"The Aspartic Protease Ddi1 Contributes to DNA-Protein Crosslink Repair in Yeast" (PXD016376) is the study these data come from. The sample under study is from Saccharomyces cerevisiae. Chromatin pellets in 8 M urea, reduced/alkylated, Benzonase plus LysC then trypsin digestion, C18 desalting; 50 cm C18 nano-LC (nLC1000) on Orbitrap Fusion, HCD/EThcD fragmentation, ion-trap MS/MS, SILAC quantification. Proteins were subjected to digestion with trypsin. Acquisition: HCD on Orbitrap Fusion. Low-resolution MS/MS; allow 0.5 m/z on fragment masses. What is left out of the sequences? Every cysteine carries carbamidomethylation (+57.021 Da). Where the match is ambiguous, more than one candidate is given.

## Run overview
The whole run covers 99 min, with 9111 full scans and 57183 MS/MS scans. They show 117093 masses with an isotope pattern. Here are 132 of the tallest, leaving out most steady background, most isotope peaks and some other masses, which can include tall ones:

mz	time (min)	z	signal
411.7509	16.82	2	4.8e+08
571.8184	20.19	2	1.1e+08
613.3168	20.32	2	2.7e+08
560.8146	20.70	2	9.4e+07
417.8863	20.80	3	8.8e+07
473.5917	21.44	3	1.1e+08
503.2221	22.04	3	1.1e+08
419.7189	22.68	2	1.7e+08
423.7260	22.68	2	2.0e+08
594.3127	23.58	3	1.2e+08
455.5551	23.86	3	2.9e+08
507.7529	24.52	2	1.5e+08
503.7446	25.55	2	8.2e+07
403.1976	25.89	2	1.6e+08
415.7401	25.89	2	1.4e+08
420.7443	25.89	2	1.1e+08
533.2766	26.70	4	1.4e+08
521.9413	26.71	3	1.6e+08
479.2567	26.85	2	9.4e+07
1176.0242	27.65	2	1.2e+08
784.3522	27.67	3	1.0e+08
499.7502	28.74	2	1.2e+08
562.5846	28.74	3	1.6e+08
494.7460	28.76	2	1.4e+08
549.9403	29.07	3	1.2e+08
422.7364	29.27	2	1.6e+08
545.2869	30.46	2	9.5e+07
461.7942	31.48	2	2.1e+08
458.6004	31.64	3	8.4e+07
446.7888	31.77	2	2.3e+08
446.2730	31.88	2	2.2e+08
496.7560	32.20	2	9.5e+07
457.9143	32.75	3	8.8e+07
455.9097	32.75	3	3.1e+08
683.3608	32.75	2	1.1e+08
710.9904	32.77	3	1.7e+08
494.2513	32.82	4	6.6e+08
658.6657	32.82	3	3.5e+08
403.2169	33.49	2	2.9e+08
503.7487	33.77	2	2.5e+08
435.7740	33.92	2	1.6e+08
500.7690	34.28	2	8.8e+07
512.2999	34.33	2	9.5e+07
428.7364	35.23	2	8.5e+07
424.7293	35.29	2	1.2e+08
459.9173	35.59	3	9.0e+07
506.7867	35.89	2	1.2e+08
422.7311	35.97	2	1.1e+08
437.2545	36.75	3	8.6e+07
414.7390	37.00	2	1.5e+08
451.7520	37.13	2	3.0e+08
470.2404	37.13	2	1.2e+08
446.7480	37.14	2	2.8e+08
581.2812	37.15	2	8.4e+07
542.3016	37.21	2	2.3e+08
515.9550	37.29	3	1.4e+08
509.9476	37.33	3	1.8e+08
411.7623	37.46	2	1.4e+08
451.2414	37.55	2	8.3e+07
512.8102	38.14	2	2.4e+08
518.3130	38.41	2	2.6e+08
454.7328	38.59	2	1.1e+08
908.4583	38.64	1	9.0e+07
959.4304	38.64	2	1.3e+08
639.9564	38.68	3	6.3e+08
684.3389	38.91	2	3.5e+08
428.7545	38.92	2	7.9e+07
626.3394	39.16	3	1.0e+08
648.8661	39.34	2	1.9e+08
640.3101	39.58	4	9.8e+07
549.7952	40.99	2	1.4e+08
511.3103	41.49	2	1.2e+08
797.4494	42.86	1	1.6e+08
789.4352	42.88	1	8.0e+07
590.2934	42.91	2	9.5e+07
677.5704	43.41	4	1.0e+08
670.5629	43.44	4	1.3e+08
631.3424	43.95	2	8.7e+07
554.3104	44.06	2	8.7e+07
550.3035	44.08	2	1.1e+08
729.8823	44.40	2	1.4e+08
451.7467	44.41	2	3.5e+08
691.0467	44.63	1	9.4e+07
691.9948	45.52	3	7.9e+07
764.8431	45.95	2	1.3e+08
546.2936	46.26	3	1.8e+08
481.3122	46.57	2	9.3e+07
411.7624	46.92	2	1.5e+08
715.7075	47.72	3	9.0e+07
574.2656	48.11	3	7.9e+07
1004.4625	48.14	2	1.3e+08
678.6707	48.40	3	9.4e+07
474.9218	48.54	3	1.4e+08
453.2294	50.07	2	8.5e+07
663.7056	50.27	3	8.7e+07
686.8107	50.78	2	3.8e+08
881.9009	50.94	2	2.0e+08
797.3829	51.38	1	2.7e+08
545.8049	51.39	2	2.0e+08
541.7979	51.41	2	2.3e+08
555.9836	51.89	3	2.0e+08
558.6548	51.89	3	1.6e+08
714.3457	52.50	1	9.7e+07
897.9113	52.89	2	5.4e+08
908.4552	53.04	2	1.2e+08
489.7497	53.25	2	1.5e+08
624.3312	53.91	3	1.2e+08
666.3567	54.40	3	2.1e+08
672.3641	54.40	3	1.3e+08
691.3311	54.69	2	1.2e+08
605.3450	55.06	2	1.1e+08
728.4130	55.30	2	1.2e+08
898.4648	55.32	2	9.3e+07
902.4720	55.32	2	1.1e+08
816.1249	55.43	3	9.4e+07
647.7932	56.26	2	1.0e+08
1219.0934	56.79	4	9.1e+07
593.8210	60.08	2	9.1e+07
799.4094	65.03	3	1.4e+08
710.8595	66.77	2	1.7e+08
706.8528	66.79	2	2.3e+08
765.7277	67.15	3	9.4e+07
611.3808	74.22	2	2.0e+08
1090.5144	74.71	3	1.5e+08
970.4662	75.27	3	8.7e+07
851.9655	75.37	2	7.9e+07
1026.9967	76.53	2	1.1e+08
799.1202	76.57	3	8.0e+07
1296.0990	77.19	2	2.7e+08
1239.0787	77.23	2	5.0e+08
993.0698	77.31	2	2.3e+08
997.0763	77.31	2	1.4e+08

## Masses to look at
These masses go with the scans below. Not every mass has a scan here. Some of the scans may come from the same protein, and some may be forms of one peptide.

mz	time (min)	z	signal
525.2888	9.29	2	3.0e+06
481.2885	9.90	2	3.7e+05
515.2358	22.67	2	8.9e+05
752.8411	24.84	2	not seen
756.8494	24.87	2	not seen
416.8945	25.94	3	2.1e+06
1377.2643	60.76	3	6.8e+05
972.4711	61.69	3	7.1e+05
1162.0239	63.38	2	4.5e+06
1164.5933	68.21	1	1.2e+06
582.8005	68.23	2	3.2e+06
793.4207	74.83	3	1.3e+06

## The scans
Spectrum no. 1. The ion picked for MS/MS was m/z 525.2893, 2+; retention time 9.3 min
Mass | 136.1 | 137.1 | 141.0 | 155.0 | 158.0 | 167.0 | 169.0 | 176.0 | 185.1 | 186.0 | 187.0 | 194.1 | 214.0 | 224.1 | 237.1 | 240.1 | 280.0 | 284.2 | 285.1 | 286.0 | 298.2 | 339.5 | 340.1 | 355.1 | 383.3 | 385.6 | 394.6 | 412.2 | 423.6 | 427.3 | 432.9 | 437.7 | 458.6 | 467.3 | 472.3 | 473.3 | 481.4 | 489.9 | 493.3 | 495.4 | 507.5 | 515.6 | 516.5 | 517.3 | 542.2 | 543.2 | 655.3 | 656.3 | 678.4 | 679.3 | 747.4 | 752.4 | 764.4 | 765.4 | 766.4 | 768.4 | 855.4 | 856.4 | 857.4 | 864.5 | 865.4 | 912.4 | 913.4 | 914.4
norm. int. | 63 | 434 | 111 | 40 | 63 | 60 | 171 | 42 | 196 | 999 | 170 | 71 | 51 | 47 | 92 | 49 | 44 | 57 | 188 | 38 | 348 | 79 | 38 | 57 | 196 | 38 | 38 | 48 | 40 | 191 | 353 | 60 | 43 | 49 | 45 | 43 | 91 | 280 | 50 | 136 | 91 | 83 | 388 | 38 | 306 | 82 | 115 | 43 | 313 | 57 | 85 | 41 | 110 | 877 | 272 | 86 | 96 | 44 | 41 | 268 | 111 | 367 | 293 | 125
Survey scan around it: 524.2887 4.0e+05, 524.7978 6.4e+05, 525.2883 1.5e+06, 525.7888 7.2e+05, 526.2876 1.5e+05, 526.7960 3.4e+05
Shortlist:
- ANVSK[+8.0142]DELR[+10.0083] - 99%
From: Small ribosomal subunit protein eS24A (RPS24A, P0CX31)
Peak labels:
ion	m/z
b2-NH3	169.0
y1	185.1
b2	186.0
b3	285.1
y2	298.2
b4-NH3	355.1
y6++	383.3
y3	427.3
y7++	432.9
y8++	489.9
precursor-H2O++	516.5
y4	542.2
y4 iso1	543.2
y5	678.4
y5 iso1	679.3
y6-H2O	747.4
b7	752.4
y6	765.4
y6 iso1	766.4
y7	864.5
b8	865.4

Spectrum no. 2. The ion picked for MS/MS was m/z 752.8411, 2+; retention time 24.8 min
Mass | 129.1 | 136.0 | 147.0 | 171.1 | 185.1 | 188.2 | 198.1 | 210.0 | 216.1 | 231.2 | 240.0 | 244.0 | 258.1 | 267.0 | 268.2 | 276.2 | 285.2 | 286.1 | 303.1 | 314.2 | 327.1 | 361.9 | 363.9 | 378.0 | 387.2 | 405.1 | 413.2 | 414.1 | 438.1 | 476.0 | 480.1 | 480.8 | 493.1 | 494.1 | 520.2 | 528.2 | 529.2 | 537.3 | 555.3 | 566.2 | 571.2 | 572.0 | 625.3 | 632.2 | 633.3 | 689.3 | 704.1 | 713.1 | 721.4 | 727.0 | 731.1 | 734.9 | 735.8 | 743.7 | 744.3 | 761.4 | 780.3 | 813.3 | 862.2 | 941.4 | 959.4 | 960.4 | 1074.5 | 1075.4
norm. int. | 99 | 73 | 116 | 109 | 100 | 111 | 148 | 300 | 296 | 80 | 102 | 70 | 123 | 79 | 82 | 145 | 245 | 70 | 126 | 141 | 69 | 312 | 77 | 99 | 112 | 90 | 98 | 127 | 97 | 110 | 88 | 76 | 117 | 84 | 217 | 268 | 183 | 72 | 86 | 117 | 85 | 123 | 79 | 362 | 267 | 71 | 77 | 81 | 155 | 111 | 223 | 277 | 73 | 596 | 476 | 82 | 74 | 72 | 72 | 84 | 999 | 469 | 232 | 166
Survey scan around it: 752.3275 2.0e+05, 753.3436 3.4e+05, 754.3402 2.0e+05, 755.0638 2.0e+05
Shortlist:
- QSSQDPTQLDEEK - 99%
From: Protein TOM71 (TOM71, P38825)
Peak labels:
ion	m/z
y1-H2O	129.1
y1	147.0
a2	188.2
b2-H2O	198.1
b2	216.1
y2-H2O	258.1
y2	276.2
b3-H2O	285.2
b3	303.1
y3-H2O	387.2
y3	405.1
b4-H2O	413.2
b4-NH3	414.1
y4	520.2
b5-H2O	528.2
b6-H2O	625.3
y5	633.3
precursor-H2O++	743.7
y6	761.4
y8	959.4
y8 iso1	960.4
y9	1074.5
y9 iso1	1075.4

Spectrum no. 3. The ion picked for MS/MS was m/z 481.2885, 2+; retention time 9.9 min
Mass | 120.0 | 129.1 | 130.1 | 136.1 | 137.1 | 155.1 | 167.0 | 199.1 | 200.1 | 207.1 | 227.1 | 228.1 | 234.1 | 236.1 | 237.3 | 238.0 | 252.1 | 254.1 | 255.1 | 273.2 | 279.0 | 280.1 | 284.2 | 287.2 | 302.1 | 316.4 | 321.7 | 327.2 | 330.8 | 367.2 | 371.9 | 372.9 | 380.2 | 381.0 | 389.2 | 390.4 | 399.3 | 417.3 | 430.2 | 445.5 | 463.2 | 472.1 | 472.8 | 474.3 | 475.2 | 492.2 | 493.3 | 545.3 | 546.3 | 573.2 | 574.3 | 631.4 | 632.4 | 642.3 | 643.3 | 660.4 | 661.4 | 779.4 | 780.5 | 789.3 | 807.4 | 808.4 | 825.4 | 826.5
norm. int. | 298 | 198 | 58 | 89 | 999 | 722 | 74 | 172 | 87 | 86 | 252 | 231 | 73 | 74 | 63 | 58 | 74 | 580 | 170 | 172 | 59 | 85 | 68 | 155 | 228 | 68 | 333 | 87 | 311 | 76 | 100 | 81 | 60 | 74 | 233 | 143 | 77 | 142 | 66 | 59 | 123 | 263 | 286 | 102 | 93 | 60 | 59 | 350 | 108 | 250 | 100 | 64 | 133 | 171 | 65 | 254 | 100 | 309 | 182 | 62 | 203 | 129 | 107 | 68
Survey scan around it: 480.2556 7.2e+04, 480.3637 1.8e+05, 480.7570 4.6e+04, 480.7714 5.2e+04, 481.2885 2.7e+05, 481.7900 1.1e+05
Shortlist:
- R[+10.0083]LHGVSFK[+8.0142] - 99%
From: Large ribosomal subunit protein eL31A (RPL31A, P0C2H8) (or a close relative)
Peak labels:
ion	m/z
imm F	120.0
y1-H2O	137.1
y1	155.1
a2	252.1
y5++	273.2
b2	280.1
y2-H2O	284.2
y2	302.1
b6++	330.8
y3 or a3	389.2
b3-H2O	399.3
b3	417.3
b4	474.3
y5	545.3
y5 iso1	546.3
b5	573.2
b5 iso1	574.3
a6	632.4
b6-H2O	642.3
b6	660.4
b6 iso1	661.4
b7-H2O	789.3
b7	807.4
b7 iso1	808.4

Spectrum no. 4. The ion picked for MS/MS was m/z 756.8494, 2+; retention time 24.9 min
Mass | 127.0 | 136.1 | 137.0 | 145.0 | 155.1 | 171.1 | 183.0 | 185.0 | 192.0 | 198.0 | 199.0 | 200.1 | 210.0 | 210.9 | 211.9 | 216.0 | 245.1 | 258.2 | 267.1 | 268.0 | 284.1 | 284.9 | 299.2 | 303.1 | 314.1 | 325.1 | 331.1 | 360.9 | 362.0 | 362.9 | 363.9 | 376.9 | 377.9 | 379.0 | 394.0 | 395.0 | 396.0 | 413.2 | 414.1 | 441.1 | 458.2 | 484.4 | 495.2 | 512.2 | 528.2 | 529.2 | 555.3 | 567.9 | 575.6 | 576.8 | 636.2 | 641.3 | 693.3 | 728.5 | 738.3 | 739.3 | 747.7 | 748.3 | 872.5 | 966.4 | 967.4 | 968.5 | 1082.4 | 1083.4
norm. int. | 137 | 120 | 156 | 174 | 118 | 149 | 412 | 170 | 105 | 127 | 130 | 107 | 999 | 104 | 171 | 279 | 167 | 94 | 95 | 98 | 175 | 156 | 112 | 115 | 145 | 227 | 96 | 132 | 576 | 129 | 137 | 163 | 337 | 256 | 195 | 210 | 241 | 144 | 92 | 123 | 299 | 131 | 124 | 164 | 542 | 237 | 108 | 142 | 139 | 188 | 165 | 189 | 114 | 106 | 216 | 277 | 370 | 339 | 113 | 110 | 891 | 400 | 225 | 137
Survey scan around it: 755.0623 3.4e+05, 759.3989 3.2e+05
Relative to scan 2, the neutral mass is about 8.02 Da heavier. The peaks in common include scan 2's b2 and b3. Shifted by that mass: scan 2's y1 to 155.1, y2 to 284.1, y4 to 528.2, y5 to 641.3, y8 to 967.4.
Shortlist:
- QSSQDPTQLDEEK[+8.0142] - 99%
From: Protein TOM71 (TOM71, P38825)
Peak labels:
ion	m/z
y1-H2O	137.0
y1	155.1
b2-H2O	198.0
b2-NH3	199.0
b2	216.0
y2-NH3	267.1
y2	284.1
b3	303.1
y3 or b4-H2O	413.2
y8++	484.4
y4	528.2
y5	641.3
precursor-H2O++	747.7
y8	967.4
y8 iso1	968.5
y9 or b10-H2O	1082.4

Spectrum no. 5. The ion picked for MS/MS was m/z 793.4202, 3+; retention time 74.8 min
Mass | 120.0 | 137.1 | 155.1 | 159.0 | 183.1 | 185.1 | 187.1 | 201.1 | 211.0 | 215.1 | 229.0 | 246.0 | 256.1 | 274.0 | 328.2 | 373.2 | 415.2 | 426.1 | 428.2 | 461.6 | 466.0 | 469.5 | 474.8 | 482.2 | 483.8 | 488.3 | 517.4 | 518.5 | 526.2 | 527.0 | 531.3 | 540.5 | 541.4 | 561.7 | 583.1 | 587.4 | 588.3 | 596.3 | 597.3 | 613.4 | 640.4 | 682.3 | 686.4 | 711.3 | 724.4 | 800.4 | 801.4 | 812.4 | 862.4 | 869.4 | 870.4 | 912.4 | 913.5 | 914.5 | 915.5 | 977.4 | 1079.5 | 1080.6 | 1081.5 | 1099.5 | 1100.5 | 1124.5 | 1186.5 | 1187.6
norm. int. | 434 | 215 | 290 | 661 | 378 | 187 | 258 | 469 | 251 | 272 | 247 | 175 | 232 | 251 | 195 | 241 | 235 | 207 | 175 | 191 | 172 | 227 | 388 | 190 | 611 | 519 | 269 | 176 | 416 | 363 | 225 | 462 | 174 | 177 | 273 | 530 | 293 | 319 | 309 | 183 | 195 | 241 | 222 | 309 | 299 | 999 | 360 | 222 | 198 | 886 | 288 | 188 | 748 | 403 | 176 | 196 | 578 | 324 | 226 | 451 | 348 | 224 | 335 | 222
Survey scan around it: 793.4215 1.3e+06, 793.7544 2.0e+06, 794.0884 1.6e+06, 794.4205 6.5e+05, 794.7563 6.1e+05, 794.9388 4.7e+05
Shortlist:
- GR[+10.0083]GVTDDTGPLLSWINVVDAFK[+8.0142] - 99%
From: Cys-Gly metallodipeptidase DUG1 (DUG1, P43616)
Peak labels:
ion	m/z
imm F	120.0
y1-H2O	137.1
y1	155.1
imm W	159.0
y3++	187.1
y3	373.2
b10++	483.8
y4	488.3
b11-H2O++	531.3
b11++	540.5
y5	587.4
b6	596.3
b13++	640.4
y6	686.4
b7	711.3
b14-H2O++	724.4
y7	800.4
y7 iso1	801.4
b8	812.4
b9	869.4
b9 iso1	870.4
y8	913.5
y8 iso1	914.5
b11	1079.5
b11 iso1	1080.6
y9	1099.5
y9 iso1	1100.5
y10	1186.5
y10 iso1	1187.6

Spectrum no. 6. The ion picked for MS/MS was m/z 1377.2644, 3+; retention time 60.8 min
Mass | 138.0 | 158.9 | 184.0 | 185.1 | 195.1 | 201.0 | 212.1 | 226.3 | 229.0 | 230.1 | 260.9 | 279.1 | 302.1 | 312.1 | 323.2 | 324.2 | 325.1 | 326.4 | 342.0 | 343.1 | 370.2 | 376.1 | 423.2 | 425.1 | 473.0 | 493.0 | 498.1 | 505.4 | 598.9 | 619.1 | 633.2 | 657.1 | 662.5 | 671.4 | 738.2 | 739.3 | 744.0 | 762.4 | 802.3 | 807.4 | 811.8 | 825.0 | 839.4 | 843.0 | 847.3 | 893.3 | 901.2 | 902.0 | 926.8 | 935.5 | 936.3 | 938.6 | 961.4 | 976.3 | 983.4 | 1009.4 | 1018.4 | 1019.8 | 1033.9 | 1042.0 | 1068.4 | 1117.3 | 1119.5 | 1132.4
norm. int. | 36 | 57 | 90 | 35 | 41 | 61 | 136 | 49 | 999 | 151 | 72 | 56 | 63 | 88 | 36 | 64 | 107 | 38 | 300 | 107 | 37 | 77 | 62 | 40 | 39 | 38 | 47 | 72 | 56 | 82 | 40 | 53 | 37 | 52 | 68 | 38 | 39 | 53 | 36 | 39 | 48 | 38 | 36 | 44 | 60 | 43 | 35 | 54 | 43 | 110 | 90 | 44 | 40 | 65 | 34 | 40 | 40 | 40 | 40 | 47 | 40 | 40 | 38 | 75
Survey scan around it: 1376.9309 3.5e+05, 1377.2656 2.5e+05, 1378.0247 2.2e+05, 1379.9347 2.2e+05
Shortlist:
- NNIPVDWTFVHNDVEEDADVINTDENNGNNNNEDNK at M+2 - 85%
From: DNA-directed RNA polymerase I subunit RPA43 (RPA43, P46669)
Peak labels:
ion	m/z
imm W	158.9
a2	201.0
b2-NH3	212.1
b2	229.0
b3-NH3	325.1
b3	342.0
y3	376.1
y5	619.1
b7	839.4
y7	847.3
y8	961.4
y9	1018.4
y10	1132.4

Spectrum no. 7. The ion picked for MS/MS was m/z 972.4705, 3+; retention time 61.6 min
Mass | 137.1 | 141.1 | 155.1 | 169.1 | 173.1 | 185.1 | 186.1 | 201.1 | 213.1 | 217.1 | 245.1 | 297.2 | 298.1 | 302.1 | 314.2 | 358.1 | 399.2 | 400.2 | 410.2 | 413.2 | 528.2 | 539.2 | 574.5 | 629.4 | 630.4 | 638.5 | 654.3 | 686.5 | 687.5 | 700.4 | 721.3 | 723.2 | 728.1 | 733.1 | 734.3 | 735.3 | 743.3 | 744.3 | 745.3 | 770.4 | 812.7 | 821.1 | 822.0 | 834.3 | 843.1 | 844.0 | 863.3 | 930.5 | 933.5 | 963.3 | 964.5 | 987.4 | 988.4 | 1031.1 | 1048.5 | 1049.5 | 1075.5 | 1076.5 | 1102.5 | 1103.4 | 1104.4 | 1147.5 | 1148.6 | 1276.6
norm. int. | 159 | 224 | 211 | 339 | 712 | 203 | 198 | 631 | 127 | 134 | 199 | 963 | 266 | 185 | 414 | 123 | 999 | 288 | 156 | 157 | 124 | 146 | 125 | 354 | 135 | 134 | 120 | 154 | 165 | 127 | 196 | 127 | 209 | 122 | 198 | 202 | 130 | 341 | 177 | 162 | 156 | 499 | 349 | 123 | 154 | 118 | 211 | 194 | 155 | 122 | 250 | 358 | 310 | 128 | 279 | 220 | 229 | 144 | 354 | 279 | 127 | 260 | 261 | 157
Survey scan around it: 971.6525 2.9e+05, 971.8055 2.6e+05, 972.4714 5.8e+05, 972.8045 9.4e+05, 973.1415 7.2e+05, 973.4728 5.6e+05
Shortlist:
- TVLVYGHYDVQPAQLEDGWDTEPFK[+8.0142] - 99%
From: Cys-Gly metallodipeptidase DUG1 (DUG1, P43616)
Peak labels:
ion	m/z
y1-H2O	137.1
y1	155.1
a2	173.1
b2	201.1
y2	302.1
b3	314.2
y3	399.2
y3 iso1	400.2
b4	413.2
y4	528.2
b10++	574.5
y5	629.4
y5 iso1	630.4
b11++	638.5
y6	744.3
y6 iso1	745.3
b7	770.4
y14++	821.1
b15++	843.1
y7	930.5
b8	933.5
y8	987.4
b9	1048.5
b9 iso1	1049.5
y9	1102.5
y9 iso1	1103.4
b10	1147.5

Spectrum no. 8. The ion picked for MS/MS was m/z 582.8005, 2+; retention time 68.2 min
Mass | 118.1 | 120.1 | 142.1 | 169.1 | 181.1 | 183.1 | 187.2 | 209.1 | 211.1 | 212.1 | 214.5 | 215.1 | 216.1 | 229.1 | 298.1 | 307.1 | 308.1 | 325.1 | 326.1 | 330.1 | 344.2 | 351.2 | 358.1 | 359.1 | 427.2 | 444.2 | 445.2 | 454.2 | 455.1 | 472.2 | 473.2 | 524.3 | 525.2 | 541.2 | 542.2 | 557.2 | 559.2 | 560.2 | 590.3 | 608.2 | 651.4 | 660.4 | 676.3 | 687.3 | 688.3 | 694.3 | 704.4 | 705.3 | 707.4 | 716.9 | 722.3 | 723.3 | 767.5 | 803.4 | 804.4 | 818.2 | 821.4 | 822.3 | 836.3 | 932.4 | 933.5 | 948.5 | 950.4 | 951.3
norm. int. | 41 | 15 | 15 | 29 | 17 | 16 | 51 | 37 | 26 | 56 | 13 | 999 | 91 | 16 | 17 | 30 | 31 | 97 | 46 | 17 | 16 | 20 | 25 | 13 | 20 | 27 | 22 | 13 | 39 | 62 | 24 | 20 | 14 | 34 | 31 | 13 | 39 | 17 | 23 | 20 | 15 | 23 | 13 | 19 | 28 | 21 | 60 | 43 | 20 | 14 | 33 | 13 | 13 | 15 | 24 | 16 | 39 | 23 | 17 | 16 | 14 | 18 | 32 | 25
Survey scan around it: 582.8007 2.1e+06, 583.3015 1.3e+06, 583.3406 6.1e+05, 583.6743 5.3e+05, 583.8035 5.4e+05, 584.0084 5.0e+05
Shortlist:
- NPLFSYVEPV - 99%
From: Large ribosomal subunit protein eL31A (RPL31A, P0C2H8) (or a close relative)
Peak labels:
ion	m/z
y1	118.1
b2	212.1
y2	215.1
b3-H2O	307.1
b3-NH3	308.1
b3	325.1
a4	444.2
b4-NH3	455.1
b4	472.2
b4 iso1	473.2
b5-H2O	541.2
b5	559.2
b5 iso1	560.2
a6	694.3
b6-H2O	704.4
b6	722.3
b6 iso1	723.3
b7-NH3	804.4
b7	821.4
b8	950.4
b8 iso1	951.3

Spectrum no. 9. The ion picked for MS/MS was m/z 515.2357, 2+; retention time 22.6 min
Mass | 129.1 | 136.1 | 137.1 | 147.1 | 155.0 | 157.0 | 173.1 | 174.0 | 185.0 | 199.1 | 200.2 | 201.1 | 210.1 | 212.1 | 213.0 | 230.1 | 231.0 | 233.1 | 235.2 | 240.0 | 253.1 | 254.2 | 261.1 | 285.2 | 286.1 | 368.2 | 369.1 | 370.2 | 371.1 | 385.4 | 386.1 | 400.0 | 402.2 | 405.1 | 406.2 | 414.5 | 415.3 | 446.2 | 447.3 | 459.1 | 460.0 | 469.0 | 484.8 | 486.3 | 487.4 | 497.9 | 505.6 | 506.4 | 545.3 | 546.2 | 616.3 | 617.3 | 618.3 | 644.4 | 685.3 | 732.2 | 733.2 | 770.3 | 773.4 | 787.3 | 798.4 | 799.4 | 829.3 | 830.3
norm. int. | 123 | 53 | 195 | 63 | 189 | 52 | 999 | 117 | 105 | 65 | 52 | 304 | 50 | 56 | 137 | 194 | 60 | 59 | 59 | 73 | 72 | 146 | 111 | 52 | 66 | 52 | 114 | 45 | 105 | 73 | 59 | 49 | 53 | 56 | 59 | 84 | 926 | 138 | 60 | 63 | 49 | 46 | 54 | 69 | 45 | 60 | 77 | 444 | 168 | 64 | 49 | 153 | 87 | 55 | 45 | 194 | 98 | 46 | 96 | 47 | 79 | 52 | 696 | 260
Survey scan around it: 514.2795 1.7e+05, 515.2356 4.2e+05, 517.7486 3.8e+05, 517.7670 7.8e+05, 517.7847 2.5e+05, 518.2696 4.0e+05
Shortlist:
- TVPDMDSEK[+8.0142] - 99%
From: Cys-Gly metallodipeptidase DUG1 (DUG1, P43616)
Peak labels:
ion	m/z
y1-H2O	137.1
y1	155.0
a2	173.1
b2	201.1
y3	371.1
y7++	415.3
y4	486.3
precursor-H2O++	506.4
y5	617.3
y6	732.2
y6 iso1	733.2
y7	829.3
y7 iso1	830.3

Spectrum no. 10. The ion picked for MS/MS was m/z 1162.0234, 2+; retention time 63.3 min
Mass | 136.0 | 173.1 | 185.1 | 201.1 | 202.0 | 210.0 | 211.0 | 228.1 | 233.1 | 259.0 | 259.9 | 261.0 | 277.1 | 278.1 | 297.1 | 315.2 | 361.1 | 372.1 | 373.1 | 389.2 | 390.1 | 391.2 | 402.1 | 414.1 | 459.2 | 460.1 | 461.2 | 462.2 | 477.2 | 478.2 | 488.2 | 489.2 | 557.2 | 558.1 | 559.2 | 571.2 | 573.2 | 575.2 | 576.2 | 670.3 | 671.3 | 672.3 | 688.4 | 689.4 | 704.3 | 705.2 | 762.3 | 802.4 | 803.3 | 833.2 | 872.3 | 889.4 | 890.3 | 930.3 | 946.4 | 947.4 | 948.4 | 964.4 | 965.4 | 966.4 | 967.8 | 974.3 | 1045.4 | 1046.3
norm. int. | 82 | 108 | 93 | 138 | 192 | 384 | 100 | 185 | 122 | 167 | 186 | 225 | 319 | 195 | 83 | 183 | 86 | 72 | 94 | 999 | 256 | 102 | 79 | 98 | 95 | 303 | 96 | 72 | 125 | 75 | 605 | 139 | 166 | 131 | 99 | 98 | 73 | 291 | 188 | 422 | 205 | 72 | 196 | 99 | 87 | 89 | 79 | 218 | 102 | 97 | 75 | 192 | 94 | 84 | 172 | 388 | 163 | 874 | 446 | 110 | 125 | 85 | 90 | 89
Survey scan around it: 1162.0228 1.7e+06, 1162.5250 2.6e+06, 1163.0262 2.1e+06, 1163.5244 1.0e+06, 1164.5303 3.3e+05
Shortlist: no peptide assigned

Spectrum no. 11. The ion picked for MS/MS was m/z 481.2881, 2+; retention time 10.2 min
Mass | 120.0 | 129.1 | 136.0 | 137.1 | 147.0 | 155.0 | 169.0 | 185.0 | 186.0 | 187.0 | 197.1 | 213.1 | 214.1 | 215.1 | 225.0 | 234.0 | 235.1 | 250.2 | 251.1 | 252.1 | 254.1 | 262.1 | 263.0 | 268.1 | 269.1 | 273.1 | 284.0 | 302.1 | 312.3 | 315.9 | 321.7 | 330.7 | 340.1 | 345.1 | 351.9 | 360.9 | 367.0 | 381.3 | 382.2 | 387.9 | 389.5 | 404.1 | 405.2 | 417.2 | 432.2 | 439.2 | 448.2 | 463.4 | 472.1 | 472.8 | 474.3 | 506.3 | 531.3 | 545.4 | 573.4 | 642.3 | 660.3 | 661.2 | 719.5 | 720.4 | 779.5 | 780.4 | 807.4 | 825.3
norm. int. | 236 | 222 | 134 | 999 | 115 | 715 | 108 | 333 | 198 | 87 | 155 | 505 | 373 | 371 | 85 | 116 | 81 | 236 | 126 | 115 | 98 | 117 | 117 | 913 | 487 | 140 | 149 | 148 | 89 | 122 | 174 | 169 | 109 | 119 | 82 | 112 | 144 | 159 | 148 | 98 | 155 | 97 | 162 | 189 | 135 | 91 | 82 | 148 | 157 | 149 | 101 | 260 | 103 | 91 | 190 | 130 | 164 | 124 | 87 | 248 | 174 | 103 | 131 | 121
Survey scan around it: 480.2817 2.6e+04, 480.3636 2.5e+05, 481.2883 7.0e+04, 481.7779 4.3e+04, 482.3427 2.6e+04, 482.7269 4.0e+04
Same precursor as scan 3 and at about the same time. Recurring here: that scan's b3, b4, b5, b6, b7, y1, y2 and y5.
Shortlist:
- R[+10.0083]LHGVSFK[+8.0142] - 98%
From: Large ribosomal subunit protein eL31A (RPL31A, P0C2H8) (or a close relative)
Peak labels:
ion	m/z
imm F	120.0
y1-H2O	137.1
y1	155.0
b2-H2O	262.1
y2	302.1
b3	417.2
precursor-H2O++	472.1
b4	474.3
y5	545.4
b5	573.4
b6-H2O	642.3
b6	660.3
b7	807.4

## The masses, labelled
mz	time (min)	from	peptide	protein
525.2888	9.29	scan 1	ANVSK[+8.0142]DELR[+10.0083]	RPS24A
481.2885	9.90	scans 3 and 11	R[+10.0083]LHGVSFK[+8.0142]	RPL31A (or a close relative)
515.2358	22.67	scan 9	TVPDMDSEK[+8.0142]	DUG1
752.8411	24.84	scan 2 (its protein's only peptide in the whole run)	QSSQDPTQLDEEK	TOM71 (rests on one peptide)
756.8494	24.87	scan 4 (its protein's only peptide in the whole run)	QSSQDPTQLDEEK[+8.0142]	TOM71 (rests on one peptide)
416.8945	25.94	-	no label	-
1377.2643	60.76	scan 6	NNIPVDWTFVHNDVEEDADVINTDENNGNNNNEDNK at M+2	RPA43
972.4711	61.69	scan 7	TVLVYGHYDVQPAQLEDGWDTEPFK[+8.0142]	DUG1
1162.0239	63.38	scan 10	no label	-
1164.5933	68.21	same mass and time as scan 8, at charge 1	NPLFSYVEPV	RPL31A (or a close relative)
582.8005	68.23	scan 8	NPLFSYVEPV	RPL31A (or a close relative)
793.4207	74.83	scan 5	GR[+10.0083]GVTDDTGPLLSWINVVDAFK[+8.0142]	DUG1

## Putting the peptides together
- Scans 3, 8 and 11: 2 peptides of Large ribosomal subunit protein eL31A (RPL31A, P0C2H8). These scans cover residues 19-26 and 87-96 of its 113 residues. Each could also come from a close relative.
- Scans 5, 7 and 9: 3 peptides of Cys-Gly metallodipeptidase DUG1 (DUG1, P43616). These scans cover residues 96-120, 132-153 and 349-357 of its 481 residues.